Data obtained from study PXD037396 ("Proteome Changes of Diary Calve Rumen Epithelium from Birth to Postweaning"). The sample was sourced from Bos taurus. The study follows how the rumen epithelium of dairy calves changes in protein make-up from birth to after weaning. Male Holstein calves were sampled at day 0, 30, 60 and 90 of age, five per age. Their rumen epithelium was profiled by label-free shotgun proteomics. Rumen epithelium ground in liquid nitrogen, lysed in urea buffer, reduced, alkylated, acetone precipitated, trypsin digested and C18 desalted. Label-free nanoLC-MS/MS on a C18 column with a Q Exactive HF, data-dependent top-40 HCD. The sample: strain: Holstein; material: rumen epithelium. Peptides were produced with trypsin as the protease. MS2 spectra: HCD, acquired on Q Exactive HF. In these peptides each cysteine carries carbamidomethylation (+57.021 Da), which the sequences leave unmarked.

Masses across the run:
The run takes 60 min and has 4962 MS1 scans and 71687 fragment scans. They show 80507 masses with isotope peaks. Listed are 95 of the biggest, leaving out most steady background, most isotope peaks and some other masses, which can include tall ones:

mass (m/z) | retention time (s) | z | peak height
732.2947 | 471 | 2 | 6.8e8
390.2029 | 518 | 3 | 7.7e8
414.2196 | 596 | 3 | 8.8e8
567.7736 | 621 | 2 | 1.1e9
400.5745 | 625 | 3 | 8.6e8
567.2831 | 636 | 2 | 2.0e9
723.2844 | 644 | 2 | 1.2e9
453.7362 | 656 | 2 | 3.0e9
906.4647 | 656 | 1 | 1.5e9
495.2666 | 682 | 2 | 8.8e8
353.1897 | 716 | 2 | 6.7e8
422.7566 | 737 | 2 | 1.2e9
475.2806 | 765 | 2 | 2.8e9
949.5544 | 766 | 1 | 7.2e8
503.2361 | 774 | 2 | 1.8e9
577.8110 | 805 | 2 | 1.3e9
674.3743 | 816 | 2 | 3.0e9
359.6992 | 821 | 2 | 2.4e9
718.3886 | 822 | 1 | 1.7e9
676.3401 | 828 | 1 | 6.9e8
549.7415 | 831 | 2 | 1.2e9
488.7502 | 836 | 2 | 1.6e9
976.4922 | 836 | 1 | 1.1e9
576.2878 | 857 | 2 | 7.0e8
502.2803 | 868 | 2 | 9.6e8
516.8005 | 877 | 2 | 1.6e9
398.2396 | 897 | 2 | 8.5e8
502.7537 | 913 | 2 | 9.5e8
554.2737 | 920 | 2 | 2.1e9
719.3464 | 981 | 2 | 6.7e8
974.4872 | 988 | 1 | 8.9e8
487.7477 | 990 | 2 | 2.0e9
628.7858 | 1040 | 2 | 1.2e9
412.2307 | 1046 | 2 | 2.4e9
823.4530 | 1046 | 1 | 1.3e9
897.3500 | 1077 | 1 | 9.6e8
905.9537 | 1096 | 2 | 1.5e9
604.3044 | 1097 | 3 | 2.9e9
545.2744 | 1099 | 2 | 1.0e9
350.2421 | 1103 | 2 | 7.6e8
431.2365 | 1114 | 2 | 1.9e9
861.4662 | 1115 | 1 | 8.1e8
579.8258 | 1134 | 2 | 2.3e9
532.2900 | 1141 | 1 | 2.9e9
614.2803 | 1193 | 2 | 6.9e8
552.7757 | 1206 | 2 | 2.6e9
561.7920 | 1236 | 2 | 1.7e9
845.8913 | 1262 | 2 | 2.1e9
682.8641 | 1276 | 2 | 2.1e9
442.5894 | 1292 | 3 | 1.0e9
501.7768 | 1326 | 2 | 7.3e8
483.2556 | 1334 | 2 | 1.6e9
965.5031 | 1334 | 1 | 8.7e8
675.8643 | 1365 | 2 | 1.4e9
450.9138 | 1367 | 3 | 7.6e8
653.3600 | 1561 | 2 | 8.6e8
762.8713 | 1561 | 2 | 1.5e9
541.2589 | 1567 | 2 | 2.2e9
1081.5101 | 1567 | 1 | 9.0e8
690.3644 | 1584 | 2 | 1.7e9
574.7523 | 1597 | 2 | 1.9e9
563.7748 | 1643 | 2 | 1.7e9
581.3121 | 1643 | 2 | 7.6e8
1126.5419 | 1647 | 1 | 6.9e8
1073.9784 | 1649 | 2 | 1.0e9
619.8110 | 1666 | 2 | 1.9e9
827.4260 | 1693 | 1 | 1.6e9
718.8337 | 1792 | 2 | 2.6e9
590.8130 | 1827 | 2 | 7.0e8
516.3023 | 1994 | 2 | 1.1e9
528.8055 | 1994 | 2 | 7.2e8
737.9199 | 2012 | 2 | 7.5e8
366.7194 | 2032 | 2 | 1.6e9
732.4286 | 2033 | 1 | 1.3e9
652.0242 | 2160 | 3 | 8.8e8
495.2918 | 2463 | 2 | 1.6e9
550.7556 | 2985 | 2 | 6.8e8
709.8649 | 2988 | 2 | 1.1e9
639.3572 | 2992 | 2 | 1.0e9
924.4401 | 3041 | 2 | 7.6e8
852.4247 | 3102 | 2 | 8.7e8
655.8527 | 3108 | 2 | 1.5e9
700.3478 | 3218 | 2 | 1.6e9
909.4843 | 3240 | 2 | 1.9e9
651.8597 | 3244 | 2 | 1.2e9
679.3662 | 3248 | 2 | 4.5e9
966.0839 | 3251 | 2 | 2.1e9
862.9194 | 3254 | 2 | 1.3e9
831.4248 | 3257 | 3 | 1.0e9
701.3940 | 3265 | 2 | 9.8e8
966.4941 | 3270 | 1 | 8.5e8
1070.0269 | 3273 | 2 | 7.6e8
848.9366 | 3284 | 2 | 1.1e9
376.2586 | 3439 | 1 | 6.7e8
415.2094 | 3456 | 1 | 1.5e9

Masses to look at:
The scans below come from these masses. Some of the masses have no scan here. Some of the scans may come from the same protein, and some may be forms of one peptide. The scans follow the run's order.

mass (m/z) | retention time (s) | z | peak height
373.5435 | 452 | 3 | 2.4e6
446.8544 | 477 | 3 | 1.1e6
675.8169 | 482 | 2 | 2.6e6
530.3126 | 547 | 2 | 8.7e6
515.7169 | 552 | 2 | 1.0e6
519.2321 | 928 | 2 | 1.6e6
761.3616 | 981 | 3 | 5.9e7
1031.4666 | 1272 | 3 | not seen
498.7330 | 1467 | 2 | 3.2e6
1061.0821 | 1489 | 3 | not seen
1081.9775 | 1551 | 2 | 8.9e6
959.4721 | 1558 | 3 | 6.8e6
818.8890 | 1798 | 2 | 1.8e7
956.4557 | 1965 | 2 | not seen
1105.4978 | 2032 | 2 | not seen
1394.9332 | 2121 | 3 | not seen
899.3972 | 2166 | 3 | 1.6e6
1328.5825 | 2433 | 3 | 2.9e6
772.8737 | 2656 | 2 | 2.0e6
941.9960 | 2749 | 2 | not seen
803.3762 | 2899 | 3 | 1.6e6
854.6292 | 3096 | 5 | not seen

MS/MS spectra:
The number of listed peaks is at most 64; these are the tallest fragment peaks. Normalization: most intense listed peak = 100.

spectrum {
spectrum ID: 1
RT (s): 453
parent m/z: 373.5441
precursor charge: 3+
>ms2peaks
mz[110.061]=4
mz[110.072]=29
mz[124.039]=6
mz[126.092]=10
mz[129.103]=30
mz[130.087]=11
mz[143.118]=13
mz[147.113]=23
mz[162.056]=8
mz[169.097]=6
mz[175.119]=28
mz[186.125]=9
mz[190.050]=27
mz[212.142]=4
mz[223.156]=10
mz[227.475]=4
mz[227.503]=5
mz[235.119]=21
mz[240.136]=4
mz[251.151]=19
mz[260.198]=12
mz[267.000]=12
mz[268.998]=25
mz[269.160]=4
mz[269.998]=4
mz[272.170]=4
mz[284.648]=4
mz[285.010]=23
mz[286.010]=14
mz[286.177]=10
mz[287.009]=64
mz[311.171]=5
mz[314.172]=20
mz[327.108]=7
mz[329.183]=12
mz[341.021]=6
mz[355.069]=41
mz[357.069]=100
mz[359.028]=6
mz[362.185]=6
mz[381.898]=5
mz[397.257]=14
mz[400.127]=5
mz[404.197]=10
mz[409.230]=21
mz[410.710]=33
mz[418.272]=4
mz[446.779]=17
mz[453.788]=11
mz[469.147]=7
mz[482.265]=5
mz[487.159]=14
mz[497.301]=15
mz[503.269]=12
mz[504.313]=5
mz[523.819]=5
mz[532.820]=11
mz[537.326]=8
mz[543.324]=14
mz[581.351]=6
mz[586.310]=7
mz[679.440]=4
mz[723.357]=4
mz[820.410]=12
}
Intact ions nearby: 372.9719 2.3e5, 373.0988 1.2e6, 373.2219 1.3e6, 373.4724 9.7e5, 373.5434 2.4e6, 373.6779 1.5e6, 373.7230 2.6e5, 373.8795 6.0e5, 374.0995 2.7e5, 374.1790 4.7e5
ID: IGKPHT[-18.0106]VPCK
Assignment confidence: very likely
Ions assigned:
110.072 → imm H
129.103 → y1-H2O
130.087 → y1-NH3
143.118 → a2
147.113 → y1
284.648 → y5-H2O 2+
362.185 → y6 2+
404.197 → y3
410.710 → y7 2+
503.269 → y4
586.310 → y5
723.357 → y6
820.410 → y7

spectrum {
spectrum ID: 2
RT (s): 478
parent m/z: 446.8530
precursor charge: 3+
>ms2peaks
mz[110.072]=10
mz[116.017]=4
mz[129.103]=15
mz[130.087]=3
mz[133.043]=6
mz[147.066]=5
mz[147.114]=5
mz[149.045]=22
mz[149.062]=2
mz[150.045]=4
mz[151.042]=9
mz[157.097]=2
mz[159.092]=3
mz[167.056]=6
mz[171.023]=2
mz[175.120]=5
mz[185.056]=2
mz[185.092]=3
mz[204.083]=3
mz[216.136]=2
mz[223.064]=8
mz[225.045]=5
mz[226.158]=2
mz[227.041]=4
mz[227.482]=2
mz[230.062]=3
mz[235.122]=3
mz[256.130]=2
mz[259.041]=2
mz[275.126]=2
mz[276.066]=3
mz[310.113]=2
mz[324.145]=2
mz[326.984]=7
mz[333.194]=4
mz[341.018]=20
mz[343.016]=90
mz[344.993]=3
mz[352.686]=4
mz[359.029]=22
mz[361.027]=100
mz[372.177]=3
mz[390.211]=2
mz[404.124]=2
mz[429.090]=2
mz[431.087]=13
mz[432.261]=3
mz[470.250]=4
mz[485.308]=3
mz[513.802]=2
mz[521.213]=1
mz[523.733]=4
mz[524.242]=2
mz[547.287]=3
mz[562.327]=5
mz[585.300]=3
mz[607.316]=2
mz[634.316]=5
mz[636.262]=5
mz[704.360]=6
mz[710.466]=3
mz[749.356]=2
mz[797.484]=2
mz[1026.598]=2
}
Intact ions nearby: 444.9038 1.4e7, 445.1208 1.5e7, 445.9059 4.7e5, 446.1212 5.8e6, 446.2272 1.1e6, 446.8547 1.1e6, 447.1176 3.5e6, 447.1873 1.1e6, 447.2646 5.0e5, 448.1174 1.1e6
ID: CDQCAPHHWK
Assignment confidence: very likely
Ions assigned:
110.072 → imm H
129.103 → y1-H2O
130.087 → y1-NH3
133.043 → a1
147.114 → y1
159.092 → imm W
276.066 → b2
333.194 → y2
352.686 → y5 2+
404.124 → b3
470.250 → y3
523.733 → y8-NH3 2+
607.316 → y4
704.360 → y5

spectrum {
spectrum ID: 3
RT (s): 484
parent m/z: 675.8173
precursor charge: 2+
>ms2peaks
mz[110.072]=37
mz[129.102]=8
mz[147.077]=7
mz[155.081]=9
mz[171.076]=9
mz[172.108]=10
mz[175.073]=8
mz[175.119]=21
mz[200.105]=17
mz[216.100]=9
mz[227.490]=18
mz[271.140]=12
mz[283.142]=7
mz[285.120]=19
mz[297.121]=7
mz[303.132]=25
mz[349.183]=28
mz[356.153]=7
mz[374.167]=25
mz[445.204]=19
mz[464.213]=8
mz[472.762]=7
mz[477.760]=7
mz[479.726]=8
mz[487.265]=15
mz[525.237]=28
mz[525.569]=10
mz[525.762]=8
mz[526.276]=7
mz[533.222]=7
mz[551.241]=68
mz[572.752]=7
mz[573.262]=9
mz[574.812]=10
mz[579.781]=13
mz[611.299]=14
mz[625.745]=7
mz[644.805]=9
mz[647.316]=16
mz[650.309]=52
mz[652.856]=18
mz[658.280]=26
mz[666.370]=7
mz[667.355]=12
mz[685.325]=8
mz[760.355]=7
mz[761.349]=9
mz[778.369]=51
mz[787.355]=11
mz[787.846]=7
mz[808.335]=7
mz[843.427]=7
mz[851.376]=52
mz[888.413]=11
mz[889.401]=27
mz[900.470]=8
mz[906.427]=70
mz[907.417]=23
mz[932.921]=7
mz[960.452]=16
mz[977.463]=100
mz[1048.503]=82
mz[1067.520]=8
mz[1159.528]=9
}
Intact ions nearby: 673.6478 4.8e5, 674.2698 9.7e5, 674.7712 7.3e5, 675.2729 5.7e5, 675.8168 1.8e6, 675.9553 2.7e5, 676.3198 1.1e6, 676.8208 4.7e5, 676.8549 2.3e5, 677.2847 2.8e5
ID: SSQAAQQVSDSSR
Assignment confidence: near certain
Ions assigned:
147.077 → a2
175.073 → b2
175.119 → y1
216.100 → internal SQ
271.140 → internal QAA
285.120 → b3-H2O
303.132 → b3
349.183 → y3
356.153 → b4-H2O
374.167 → b4
445.204 → b5
464.213 → y4
551.241 → y5
573.262 → b6
579.781 → y11-H2O 2+
650.309 → y6
760.355 → y7-H2O
761.349 → y7-NH3
778.369 → y7
888.413 → y8-H2O
889.401 → y8-NH3
906.427 → y8
977.463 → y9
1048.503 → y10
1159.528 → y11-NH3

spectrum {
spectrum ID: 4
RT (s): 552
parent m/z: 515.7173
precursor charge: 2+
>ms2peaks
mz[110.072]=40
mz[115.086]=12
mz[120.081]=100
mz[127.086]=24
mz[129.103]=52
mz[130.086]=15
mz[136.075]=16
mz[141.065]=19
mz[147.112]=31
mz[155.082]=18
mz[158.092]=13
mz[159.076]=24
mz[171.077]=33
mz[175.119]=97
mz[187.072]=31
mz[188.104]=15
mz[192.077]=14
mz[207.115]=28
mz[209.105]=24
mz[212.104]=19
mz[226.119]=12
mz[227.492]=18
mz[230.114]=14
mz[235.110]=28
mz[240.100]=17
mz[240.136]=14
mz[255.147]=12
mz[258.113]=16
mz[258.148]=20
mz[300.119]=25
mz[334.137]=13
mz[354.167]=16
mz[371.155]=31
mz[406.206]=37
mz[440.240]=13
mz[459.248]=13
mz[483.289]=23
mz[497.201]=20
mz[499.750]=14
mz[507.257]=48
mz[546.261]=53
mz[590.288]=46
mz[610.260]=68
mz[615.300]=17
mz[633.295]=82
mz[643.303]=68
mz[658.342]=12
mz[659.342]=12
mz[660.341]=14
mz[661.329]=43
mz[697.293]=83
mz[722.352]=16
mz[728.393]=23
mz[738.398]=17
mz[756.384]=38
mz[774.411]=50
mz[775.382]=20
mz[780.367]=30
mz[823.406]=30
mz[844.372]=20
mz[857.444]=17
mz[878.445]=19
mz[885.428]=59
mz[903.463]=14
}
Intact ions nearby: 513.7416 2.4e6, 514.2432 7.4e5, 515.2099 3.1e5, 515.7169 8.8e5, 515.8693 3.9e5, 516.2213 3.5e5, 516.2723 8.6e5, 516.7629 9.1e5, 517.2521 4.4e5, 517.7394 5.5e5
ID: ADFSGM[+15.9949]SSGR
Assignment confidence: near certain
Ions assigned:
120.081 → imm F
158.092 → y1-NH3
159.076 → a2
175.119 → y1
187.072 → b2
334.137 → b3
406.206 → y4
546.261 → y6-CH4SO
610.260 → y6
633.295 → y7-CH4SO
697.293 → y7
780.367 → y8-CH4SO
844.372 → y8
Apparently also in the isolation window: KQQEELEK, charge 2, m/z 516.27; its peaks: y1 147.112, b5 643.303, b6 756.384, y6 775.382, b7 885.428

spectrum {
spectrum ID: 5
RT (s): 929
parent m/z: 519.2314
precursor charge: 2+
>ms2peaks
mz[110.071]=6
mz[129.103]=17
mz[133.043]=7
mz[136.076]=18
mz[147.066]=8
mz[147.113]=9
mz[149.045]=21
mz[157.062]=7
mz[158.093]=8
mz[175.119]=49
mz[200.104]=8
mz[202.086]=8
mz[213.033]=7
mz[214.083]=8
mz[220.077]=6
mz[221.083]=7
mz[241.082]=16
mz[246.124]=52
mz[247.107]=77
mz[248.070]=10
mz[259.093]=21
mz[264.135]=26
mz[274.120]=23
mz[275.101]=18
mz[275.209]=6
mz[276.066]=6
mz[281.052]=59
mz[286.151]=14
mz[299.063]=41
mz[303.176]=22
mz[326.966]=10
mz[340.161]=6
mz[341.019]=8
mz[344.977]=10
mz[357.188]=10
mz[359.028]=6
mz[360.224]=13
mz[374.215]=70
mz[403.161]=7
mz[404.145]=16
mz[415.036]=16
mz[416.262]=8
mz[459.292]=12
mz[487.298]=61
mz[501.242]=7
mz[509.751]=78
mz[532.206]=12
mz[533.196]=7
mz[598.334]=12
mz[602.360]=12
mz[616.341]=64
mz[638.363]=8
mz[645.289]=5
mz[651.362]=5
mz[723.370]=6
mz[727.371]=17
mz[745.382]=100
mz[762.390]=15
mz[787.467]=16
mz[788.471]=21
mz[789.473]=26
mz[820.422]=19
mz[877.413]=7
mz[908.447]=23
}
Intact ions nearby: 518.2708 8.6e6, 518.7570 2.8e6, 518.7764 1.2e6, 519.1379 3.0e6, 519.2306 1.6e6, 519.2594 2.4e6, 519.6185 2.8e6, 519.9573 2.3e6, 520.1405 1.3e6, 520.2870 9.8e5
ID: CDCSVLGAR
Assignment confidence: very likely
Ions assigned:
133.043 → a1
158.093 → y1-NH3
175.119 → y1
248.070 → a2
276.066 → b2
286.151 → y3-NH3
303.176 → y3
416.262 → y4
602.360 → y6
762.390 → y7
877.413 → y8

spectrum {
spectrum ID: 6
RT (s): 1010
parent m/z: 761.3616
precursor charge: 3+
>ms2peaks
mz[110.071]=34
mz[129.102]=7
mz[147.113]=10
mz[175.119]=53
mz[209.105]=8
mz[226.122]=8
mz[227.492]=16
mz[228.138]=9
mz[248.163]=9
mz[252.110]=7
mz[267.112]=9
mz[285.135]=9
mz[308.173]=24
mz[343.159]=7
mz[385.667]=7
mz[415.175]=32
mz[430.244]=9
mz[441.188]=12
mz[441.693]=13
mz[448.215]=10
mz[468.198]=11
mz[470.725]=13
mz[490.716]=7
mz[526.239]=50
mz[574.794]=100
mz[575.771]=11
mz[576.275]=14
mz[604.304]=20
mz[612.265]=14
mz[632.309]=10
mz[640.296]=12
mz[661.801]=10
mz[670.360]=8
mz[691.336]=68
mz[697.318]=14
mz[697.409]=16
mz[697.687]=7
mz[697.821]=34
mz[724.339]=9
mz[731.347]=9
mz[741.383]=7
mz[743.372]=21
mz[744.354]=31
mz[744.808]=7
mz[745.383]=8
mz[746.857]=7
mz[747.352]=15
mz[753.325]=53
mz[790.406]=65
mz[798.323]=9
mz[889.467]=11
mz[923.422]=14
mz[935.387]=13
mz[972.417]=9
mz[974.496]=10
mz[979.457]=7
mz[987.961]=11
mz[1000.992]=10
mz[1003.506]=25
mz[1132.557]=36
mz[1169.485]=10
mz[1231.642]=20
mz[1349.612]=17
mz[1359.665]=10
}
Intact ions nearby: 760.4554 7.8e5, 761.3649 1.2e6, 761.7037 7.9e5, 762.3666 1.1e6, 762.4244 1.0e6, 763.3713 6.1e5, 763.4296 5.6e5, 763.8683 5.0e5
ID: VAHNYNSHQVENVVSSSGPTR
Assignment confidence: very likely
Ions assigned:
110.071 → imm H
175.119 → y1
209.105 → internal AH
252.110 → internal HN
308.173 → b3
343.159 → internal VEN
415.175 → internal HNY
430.244 → y4
526.239 → b9 2+
575.771 → b10 2+
576.275 → b10 2+ iso1
604.304 → y6
640.296 → b11 2+
691.336 → y7
697.318 → b12 2+
746.857 → b13 2+
790.406 → y8
889.467 → y9
923.422 → b8
979.457 → y18-NH3 2+
987.961 → y18 2+
1003.506 → y10
1132.557 → y11
1231.642 → y12
1359.665 → y13

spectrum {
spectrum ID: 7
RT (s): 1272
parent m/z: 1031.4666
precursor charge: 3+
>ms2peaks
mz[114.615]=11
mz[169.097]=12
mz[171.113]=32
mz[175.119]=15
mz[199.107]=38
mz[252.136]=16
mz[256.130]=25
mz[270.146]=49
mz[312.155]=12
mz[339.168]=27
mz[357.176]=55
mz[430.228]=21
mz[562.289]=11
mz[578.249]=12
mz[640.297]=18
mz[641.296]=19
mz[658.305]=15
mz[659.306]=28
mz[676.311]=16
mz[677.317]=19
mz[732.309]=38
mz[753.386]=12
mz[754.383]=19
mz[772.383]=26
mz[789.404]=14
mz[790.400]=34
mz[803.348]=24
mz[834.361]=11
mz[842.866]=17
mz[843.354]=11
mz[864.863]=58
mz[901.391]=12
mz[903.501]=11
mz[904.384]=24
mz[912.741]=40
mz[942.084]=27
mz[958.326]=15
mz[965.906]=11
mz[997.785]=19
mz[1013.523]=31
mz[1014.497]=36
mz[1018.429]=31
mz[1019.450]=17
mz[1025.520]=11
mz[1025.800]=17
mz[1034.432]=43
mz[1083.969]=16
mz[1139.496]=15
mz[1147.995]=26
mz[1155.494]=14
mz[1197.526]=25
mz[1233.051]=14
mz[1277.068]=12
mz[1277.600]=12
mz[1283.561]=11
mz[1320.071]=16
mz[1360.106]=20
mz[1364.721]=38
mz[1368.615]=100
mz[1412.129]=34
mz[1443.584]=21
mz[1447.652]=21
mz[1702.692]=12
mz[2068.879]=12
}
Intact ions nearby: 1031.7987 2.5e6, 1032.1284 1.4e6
ID: TPASPSSAVQVHEVCVCQHNTAGPNCER
Assignment confidence: near certain
Ions assigned:
169.097 → internal PA
171.113 → a2
175.119 → y1
199.107 → b2
252.136 → b3-H2O
256.130 → internal PAS
270.146 → b3
339.168 → b4-H2O
357.176 → b4
578.249 → y10 2+
732.309 → y6
803.348 → y7
901.391 → y15 2+
904.384 → y8
965.906 → y16 2+
997.785 → y27 3+
1018.429 → y9
1025.520 → b11
1025.800 → precursor-NH3 3+
1034.432 → y17 2+
1083.969 → y18 2+
1139.496 → y19-NH3 2+
1147.995 → y19 2+
1155.494 → y10
1197.526 → y20 2+
1233.051 → y21 2+
1283.561 → y11
1320.071 → y23 2+
1360.106 → y24-NH3 2+
1368.615 → y24 2+
1412.129 → y25 2+
1443.584 → y12
1447.652 → y26 2+
1702.692 → y14

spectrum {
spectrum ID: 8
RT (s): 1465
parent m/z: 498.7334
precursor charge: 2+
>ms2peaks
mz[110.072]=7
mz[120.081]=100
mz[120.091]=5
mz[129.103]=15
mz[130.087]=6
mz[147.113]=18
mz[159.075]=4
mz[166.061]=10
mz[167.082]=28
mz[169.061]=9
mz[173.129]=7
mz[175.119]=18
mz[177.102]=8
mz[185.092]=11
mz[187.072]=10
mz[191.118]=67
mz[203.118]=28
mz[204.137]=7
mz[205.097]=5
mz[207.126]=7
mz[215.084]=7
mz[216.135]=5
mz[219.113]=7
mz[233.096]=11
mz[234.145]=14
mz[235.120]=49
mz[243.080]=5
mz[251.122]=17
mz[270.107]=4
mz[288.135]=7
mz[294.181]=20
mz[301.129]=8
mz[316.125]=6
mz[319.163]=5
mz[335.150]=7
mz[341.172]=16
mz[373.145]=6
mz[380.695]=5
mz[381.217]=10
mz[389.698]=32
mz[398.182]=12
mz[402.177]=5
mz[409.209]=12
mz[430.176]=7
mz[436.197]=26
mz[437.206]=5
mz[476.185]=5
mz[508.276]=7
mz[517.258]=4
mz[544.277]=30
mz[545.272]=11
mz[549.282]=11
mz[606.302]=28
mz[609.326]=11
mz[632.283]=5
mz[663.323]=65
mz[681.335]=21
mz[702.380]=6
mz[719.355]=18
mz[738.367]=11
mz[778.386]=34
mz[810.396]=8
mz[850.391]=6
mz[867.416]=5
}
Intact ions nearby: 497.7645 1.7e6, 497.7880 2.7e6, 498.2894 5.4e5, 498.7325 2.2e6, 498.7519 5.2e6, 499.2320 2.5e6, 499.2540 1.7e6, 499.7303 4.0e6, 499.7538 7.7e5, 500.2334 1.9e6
ID: EGFGGLTCR
Assignment confidence: near certain
Ions assigned:
120.081 → imm F
159.075 → a2
169.061 → b2-H2O
175.119 → y1
187.072 → b2
335.150 → y2
430.176 → b5-H2O
436.197 → y3
549.282 → y4
606.302 → y5
663.323 → y6
810.396 → y7
850.391 → y8-NH3
867.416 → y8
Apparently also in the isolation window: EMETVDFK, charge 2, m/z 499.73; its peaks: y1 147.113, y2 294.181, y3 409.209, y4 508.276, y5 609.326, y6 738.367

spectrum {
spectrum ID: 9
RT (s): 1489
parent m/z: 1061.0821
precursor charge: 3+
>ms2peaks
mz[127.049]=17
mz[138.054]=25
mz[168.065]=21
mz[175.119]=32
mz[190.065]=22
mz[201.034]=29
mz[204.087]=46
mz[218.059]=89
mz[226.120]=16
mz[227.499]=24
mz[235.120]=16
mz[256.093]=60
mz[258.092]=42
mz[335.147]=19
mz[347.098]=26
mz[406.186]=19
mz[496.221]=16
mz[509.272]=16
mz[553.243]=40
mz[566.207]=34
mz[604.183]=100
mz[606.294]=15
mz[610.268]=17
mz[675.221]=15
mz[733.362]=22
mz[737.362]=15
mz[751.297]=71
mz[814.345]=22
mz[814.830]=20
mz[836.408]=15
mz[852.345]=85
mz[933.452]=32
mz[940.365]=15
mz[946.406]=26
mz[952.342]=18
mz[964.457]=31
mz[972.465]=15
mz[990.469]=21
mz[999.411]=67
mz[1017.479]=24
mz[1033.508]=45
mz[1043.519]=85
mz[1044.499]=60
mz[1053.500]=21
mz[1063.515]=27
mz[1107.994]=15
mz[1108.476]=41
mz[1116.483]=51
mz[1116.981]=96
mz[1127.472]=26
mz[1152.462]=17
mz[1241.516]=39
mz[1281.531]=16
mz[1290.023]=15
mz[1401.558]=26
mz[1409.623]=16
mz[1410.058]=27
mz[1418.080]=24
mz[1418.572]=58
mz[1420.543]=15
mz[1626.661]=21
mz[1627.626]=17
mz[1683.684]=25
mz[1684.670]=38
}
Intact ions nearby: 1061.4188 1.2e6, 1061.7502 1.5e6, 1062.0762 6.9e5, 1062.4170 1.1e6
ID: GCEPCACDPHNSLGPQCNQFTGQCACR
Assignment confidence: near certain
Ions assigned:
175.119 → y1
190.065 → a2
218.059 → b2
335.147 → y2
347.098 → b3
406.186 → y3
566.207 → y4
604.183 → b5
606.294 → internal PHNSLG
675.221 → b6
751.297 → y6
852.345 → y7
999.411 → y8
1116.483 → y19 2+
1116.981 → y19 2+ iso1
1127.472 → y9
1241.516 → y10
1401.558 → y11
1418.080 → y24 2+
1418.572 → y24 2+ iso1
1626.661 → y13
1683.684 → y14

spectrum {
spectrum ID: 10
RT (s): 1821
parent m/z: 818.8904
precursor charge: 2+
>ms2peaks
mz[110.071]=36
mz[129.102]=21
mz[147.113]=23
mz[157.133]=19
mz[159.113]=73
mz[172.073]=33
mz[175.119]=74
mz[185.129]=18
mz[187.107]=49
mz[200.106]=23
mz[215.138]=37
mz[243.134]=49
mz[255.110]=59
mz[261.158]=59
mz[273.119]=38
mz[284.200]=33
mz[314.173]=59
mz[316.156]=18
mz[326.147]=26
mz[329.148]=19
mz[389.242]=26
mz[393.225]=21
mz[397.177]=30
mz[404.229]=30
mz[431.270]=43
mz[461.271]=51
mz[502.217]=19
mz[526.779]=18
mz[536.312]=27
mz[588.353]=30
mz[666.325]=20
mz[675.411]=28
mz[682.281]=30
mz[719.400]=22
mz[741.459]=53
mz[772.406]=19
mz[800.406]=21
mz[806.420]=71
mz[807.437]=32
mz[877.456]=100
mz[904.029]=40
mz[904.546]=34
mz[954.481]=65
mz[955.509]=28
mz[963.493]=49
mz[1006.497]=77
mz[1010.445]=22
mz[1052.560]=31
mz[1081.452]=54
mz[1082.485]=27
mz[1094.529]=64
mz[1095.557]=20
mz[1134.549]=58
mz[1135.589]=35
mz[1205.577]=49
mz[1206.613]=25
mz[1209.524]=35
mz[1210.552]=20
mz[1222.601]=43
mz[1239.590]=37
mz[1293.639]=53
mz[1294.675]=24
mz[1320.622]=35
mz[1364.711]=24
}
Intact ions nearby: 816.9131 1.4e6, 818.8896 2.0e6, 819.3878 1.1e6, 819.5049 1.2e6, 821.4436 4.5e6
ID: GNTAAQMCQTLSLNK
Assignment confidence: near certain
Ions assigned:
129.102 → y1-H2O
147.113 → y1
172.073 → b2
255.110 → b3-H2O
261.158 → y2
273.119 → b3
326.147 → b4-H2O
393.225 → y7-H2O 2+
397.177 → b5-H2O
461.271 → y4
675.411 → y6
963.493 → y8
1094.529 → y9
1205.577 → y10-NH3
1222.601 → y10
1293.639 → y11

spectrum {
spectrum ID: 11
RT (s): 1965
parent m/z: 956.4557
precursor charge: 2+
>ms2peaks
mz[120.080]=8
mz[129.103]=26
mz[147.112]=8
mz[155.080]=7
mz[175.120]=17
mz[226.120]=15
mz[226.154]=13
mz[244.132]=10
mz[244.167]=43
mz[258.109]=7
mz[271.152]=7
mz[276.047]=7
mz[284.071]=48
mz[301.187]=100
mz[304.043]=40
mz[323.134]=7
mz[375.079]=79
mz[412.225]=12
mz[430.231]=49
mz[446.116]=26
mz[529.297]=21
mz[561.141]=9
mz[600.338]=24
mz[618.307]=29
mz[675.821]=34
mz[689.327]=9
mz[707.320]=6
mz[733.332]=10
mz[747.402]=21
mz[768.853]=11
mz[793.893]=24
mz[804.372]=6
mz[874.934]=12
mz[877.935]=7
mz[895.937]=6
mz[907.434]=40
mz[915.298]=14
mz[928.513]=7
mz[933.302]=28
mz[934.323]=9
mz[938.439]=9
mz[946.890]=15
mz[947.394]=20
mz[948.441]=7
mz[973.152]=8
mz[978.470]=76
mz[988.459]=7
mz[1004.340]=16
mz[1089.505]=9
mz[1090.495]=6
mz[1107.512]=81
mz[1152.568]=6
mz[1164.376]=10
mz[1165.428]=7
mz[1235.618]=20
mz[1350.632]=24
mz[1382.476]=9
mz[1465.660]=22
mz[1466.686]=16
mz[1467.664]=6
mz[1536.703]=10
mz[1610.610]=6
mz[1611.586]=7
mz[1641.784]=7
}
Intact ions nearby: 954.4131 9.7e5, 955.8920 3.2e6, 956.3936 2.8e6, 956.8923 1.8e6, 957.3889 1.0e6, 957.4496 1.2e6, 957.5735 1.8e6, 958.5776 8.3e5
ID: GGRPNELEAPMPSWQSR
Assignment confidence: very likely
Ions assigned:
175.120 → y1
271.152 → b3
707.320 → y12-NH3 2+
907.434 → b9-NH3
988.459 → y8
1152.568 → b11
1641.784 → y14

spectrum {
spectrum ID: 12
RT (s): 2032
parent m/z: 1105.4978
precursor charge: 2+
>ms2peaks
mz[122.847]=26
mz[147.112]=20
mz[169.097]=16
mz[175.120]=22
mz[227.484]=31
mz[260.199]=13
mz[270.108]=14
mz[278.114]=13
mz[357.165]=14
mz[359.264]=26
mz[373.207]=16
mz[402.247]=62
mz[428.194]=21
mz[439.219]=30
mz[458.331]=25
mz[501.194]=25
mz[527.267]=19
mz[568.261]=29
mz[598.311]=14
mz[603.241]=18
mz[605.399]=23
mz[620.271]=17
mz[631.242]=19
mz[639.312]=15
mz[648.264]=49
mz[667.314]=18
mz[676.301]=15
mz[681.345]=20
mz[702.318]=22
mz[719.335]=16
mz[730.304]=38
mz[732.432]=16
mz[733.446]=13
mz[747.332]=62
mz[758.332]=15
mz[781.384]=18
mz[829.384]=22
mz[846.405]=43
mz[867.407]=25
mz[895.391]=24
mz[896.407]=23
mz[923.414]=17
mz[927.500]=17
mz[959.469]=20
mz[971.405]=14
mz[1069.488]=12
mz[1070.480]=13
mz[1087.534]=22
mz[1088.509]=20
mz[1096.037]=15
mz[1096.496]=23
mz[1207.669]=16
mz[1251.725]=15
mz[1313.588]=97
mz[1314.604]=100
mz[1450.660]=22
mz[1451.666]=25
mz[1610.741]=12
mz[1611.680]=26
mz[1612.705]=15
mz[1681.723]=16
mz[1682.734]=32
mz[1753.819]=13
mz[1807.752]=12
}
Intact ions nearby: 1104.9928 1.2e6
ID: APVCVACHPCFQTYDGGLR via the M+2 peak
Assignment confidence: near certain
Ions assigned:
169.097 → b2
175.120 → y1
402.247 → y4
428.194 → b4
527.267 → b5
598.311 → b6
758.332 → b7
781.384 → y7
895.391 → b8
1313.588 → y11
1450.660 → y12
1451.666 → y12 iso1
1681.723 → y14
1682.734 → y14 iso1

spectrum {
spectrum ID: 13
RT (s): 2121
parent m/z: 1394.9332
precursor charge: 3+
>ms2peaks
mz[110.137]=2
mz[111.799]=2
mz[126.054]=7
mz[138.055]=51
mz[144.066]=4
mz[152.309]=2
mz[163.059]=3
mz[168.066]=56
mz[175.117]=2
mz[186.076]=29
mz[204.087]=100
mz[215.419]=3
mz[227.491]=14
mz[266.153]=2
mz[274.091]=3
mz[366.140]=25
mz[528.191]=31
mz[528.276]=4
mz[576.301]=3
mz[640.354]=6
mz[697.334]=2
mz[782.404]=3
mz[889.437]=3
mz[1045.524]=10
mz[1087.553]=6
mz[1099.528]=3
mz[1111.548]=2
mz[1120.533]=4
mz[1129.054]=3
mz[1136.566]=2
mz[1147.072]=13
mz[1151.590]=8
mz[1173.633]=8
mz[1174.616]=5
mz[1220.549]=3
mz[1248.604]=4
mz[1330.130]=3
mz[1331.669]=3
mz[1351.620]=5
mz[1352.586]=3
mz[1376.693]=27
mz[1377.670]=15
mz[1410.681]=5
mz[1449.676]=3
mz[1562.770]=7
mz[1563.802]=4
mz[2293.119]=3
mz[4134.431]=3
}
ID: NASAALWPQPGLEDHGLASR carrying about 2093 Da of N-glycan of unsettled composition
Assignment confidence: very likely
Ions assigned:
138.055 → ox HexNAc fragment
144.066 → ox HexNAc fragment
168.066 → ox HexNAc-2H2O
175.117 → y1
186.076 → ox HexNAc-H2O
204.087 → ox HexNAc
366.140 → ox HexHexNAc
528.191 → ox Hex2HexNAc
528.276 → b6
576.301 → y11 2+
640.354 → y6
697.334 → b7-NH3
1045.524 → Y0 2+
1147.072 → Y1 2+
1151.590 → y11
1248.604 → Y2 2+
1376.693 → y13
1410.681 → Y4 2+
1562.770 → y14
2293.119 → Y1

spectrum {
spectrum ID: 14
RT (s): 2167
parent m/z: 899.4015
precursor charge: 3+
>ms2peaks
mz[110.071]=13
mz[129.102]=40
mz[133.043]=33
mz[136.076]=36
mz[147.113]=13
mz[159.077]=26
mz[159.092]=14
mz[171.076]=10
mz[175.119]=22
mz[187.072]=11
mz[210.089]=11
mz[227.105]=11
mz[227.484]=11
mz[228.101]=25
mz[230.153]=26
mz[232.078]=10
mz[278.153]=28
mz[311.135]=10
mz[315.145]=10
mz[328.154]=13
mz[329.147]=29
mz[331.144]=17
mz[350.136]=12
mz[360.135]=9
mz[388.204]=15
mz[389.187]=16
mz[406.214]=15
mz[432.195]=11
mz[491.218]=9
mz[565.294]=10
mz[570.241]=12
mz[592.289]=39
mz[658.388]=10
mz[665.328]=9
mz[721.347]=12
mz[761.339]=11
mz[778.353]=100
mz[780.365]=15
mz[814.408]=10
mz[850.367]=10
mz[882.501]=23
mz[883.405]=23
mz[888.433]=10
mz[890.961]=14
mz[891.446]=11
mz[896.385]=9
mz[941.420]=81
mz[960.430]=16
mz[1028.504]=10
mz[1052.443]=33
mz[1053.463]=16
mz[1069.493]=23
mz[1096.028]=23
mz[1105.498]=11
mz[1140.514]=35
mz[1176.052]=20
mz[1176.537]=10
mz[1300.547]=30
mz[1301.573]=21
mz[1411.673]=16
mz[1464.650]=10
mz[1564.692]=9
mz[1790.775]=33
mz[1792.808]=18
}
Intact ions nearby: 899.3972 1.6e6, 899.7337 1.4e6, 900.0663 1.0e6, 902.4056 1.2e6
ID: ASSTCGLTKPETYCAQYGEWQMK
Assignment confidence: near certain
Ions assigned:
129.102 → y1-H2O
133.043 → imm C(cam)
136.076 → imm Y
147.113 → y1
159.077 → b2
159.092 → imm W
187.072 → internal GE
227.105 → internal PE
228.101 → b3-H2O
232.078 → internal CA
278.153 → y2
315.145 → internal WQ
329.147 → b4-H2O
331.144 → internal CGL
350.136 → internal YGE
360.135 → internal CAQ
388.204 → y3-H2O
389.187 → y3-NH3
406.214 → y3
432.195 → internal TCGL
491.218 → internal PETY
592.289 → y4
721.347 → y5
761.339 → y6-NH3
778.353 → b8
888.433 → b9-H2O
941.420 → y7
1052.443 → y8-NH3
1069.493 → y8
1140.514 → y9
1300.547 → y10
1790.775 → y14

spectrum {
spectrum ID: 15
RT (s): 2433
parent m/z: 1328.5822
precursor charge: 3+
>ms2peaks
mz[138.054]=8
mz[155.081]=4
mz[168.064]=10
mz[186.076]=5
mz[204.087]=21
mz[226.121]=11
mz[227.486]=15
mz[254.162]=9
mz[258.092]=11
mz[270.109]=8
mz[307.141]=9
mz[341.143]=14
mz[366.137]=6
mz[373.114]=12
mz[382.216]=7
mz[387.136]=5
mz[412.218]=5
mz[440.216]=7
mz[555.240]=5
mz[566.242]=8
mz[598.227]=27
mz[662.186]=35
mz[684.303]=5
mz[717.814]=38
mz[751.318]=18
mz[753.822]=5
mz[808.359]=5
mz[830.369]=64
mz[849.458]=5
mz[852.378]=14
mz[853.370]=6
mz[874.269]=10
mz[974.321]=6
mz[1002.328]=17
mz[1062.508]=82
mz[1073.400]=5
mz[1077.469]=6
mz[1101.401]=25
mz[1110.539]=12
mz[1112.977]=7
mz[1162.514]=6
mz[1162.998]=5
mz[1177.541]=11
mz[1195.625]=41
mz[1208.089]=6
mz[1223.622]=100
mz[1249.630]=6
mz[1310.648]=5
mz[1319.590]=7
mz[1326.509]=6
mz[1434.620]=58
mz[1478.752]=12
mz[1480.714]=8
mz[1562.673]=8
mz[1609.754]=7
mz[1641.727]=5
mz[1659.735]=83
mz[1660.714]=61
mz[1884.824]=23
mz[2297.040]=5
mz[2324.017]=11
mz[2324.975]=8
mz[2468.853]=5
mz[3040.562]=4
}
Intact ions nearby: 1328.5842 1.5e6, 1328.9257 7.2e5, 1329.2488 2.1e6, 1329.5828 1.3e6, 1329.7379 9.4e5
ID: RPGAPIQETCIPCECDPDGAVPGAPCDPLTGQCVCK via the M+1 peak
Assignment confidence: near certain
Ions assigned:
155.081 → internal PG
226.121 → internal PGA
254.162 → b2
258.092 → internal PC
270.109 → internal PDG
307.141 → y2
382.216 → b4
387.136 → internal PCE
440.216 → internal PDGAV
566.242 → y4
598.227 → internal PGAPCD
684.303 → internal PCDPLT
717.814 → y12 2+
751.318 → y6
830.369 → y15 2+
849.458 → b8
852.378 → y7
1062.508 → y9
1077.469 → b19 2+
1110.539 → b10
1112.977 → b20 2+
1162.514 → b21 2+
1177.541 → y10
1195.625 → a11
1223.622 → b11
1434.620 → y12
1480.714 → b13
1562.673 → y14
1609.754 → b14
1641.727 → y15-H2O
1659.735 → y15
1884.824 → b16
2324.017 → b21

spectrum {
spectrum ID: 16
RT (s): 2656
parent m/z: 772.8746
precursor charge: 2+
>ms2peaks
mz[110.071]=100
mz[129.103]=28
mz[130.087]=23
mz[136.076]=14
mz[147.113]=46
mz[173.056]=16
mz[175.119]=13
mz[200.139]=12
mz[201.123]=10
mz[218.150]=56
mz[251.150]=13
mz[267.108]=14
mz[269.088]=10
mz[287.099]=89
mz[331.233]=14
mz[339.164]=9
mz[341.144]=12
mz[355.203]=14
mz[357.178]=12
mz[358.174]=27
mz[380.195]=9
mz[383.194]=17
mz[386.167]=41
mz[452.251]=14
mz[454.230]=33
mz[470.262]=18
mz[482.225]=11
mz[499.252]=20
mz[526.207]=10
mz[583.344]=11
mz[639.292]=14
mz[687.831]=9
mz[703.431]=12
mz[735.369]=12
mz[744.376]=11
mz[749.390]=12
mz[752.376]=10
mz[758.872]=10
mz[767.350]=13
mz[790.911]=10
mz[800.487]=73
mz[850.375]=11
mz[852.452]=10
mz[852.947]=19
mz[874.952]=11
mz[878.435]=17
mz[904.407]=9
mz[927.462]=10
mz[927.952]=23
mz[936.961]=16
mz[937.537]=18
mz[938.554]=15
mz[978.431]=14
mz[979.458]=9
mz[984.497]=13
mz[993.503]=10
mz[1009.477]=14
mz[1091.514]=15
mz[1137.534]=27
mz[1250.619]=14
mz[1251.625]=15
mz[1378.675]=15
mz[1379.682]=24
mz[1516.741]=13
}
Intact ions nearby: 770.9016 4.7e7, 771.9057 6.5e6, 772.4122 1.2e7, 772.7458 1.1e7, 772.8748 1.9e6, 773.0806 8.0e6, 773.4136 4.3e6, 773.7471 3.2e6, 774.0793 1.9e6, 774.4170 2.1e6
ID: [-17.0265]-QGTLALQEAQDTMR
Assignment confidence: very likely
Ions assigned:
175.119 → y1
383.194 → b4
454.230 → b5
850.375 → y7
978.431 → y8
1091.514 → y9
Apparently also in the isolation window: DGNVLLHEMQIQHPTASLIAK, charge 3, m/z 772.41; its peaks: y1 147.113, b2 173.056, y2 218.150, b3 287.099, y3 331.233, b4 386.167, b5 499.252, y7 703.431, b7 749.390, y8 800.487, b8 878.435, b9 1009.477, b10 1137.534, b11 1250.619, b12 1378.675

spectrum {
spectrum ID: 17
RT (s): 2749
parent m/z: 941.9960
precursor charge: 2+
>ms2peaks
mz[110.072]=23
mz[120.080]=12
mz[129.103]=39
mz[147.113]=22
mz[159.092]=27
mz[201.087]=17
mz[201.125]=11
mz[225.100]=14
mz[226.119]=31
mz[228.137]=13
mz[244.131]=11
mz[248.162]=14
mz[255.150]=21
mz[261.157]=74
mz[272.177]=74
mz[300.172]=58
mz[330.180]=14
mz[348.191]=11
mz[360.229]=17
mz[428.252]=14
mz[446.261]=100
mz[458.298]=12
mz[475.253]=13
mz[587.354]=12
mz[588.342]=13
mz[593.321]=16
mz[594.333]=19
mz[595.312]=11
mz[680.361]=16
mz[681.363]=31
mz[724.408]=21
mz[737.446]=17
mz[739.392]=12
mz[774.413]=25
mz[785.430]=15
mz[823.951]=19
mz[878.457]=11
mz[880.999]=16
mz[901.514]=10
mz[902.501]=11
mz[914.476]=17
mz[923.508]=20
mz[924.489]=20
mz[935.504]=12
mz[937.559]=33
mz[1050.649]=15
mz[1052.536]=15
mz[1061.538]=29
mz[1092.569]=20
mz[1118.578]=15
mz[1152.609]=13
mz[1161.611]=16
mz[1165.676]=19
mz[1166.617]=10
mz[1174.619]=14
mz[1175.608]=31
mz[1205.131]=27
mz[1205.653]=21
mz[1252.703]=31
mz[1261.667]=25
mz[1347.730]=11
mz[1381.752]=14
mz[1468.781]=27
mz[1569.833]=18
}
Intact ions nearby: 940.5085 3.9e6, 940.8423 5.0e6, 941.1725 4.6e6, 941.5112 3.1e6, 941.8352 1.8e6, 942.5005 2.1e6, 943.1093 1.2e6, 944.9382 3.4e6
ID: EALTSESDISIAHVLAAR
Assignment confidence: near certain
Ions assigned:
110.072 → imm H
201.087 → b2
300.172 → y3-NH3
737.446 → y7
937.559 → y9
1050.649 → y10
1165.676 → y11
1252.703 → y12
1381.752 → y13
1468.781 → y14
1569.833 → y15

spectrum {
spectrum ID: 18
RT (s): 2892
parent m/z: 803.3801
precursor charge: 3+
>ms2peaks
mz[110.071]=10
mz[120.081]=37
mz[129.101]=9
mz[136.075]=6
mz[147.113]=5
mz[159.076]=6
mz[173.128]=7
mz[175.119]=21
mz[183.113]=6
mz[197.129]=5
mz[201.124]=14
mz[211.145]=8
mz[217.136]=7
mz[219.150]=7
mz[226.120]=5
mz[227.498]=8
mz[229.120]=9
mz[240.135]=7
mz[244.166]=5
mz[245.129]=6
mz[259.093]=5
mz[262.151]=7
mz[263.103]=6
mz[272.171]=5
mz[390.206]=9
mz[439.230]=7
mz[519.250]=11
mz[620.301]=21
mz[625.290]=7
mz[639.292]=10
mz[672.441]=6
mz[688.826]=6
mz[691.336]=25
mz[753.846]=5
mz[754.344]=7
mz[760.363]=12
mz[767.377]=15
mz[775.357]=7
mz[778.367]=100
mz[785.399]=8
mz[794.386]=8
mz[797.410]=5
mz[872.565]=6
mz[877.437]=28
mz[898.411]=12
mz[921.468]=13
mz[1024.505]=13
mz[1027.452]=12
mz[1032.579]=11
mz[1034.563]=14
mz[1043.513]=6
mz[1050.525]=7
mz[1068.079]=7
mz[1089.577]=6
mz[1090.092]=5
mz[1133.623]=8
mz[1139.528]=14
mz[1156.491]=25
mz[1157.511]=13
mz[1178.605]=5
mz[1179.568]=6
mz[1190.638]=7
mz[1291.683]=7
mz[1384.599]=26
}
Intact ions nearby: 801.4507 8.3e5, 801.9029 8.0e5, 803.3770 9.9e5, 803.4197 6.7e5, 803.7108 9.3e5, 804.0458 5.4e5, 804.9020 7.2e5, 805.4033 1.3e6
ID: KFYQAEMEELDFVSATEQSR
Assignment confidence: near certain
Ions assigned:
120.081 → imm F
136.075 → imm Y
159.076 → internal SA
175.119 → y1
259.093 → internal EE
262.151 → y2
263.103 → internal DF
390.206 → y3
439.230 → b3
519.250 → y4
620.301 → y5
691.336 → y6
760.363 → y7-H2O
767.377 → b6
778.367 → y7
877.437 → y8
898.411 → b7
1024.505 → y9
1027.452 → b8
1139.528 → y10
1156.491 → b9
1384.599 → b11

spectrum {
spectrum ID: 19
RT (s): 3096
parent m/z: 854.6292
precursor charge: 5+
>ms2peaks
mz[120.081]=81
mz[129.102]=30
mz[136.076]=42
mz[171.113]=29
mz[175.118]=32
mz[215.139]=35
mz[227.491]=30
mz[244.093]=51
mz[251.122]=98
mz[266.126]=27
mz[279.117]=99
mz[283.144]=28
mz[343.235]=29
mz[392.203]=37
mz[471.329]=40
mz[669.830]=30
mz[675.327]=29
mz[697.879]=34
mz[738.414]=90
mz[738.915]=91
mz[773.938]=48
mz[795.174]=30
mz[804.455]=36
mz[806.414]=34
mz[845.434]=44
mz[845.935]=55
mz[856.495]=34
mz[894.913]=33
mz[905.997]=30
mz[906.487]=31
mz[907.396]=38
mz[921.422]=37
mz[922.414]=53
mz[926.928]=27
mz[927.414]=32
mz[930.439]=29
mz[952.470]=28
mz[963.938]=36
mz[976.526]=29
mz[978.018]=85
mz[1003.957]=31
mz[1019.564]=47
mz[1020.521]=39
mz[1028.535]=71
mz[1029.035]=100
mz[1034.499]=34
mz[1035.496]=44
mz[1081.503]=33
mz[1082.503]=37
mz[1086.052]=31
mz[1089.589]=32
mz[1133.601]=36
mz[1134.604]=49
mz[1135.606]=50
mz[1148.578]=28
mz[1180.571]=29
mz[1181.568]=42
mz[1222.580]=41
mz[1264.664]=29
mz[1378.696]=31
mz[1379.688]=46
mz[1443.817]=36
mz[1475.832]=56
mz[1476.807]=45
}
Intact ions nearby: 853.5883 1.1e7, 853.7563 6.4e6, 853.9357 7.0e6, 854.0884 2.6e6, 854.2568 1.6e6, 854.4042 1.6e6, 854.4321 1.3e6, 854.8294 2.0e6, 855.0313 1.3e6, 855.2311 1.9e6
ID: MFILDKVEGDTCSLNEFTITGSTYAPIGEIHKDDKPVK
Assignment confidence: very likely
Ions assigned:
120.081 → imm F
129.102 → y1-H2O
136.076 → imm Y
251.122 → a2
279.117 → b2
343.235 → y3
392.203 → b3
471.329 → y4
738.414 → y13 2+
738.915 → y13 2+ iso1
773.938 → y14 2+
806.414 → y22 3+
905.997 → y16 2+
926.928 → b16 2+
976.526 → b8
978.018 → y18 2+
1028.535 → y19 2+
1029.035 → y19 2+ iso1
1135.606 → y21 2+
1148.578 → b10
1264.664 → y23-H2O 2+
1378.696 → y25-NH3 2+
1475.832 → y13

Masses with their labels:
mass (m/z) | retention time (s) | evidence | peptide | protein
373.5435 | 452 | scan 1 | IGKPHT[-18.0106]VPCK | RPS2
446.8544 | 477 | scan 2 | CDQCAPHHWK | LAMB3
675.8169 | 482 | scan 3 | SSQAAQQVSDSSR | LAMB3
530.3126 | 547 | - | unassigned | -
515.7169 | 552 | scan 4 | ADFSGM[+15.9949]SSGR | SERPINB6
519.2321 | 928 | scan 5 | CDCSVLGAR | LAMB3
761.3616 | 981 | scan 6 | VAHNYNSHQVENVVSSSGPTR | LAMB3
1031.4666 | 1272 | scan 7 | TPASPSSAVQVHEVCVCQHNTAGPNCER | LAMB3
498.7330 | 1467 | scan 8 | EGFGGLTCR | LAMB3
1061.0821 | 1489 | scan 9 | GCEPCACDPHNSLGPQCNQFTGQCACR | LAMB3
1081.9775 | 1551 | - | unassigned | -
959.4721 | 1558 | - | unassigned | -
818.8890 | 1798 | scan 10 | GNTAAQMCQTLSLNK | SERPINB6
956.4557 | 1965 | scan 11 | GGRPNELEAPMPSWQSR | FAM98C
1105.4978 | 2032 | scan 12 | APVCVACHPCFQTYDGGLR via the M+2 peak | LAMB3
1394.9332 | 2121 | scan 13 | NASAALWPQPGLEDHGLASR plus an N-glycan near 2093 Da; its composition is open | LAMB3
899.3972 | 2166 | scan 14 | ASSTCGLTKPETYCAQYGEWQMK | LAMB3
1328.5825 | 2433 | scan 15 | RPGAPIQETCIPCECDPDGAVPGAPCDPLTGQCVCK via the M+1 peak | LAMB3
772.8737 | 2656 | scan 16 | [-17.0265]-QGTLALQEAQDTMR | LAMB3
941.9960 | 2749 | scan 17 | EALTSESDISIAHVLAAR | FAM98C
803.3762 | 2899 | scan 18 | KFYQAEMEELDFVSATEQSR | SERPINB6
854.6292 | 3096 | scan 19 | MFILDKVEGDTCSLNEFTITGSTYAPIGEIHKDDKPVK | ATP2A2

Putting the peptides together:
- Scans 2, 3, 5, 6, 7, 8, 9, 12, 13, 14, 15 and 16: 12 peptides of Laminin subunit beta 3 (LAMB3, F1MMK1). These scans cover residues 43-65, 73-93, 265-292, 367-402, 431-439, 462-471, 477-512, 575-593, 604-623, 725-737 and 989-1002 of its 1172 residues.
- Scans 4, 10 and 18: 3 peptides of Serpin B6 (SERPINB6, O02739). These scans cover residues 47-61, 113-132 and 301-310 of its 378 residues.
- Scans 11 and 17: 2 peptides of Family with sequence similarity 98 member C (FAM98C, G3N060). These scans cover residues 271-288 and 322-338 of its 359 residues.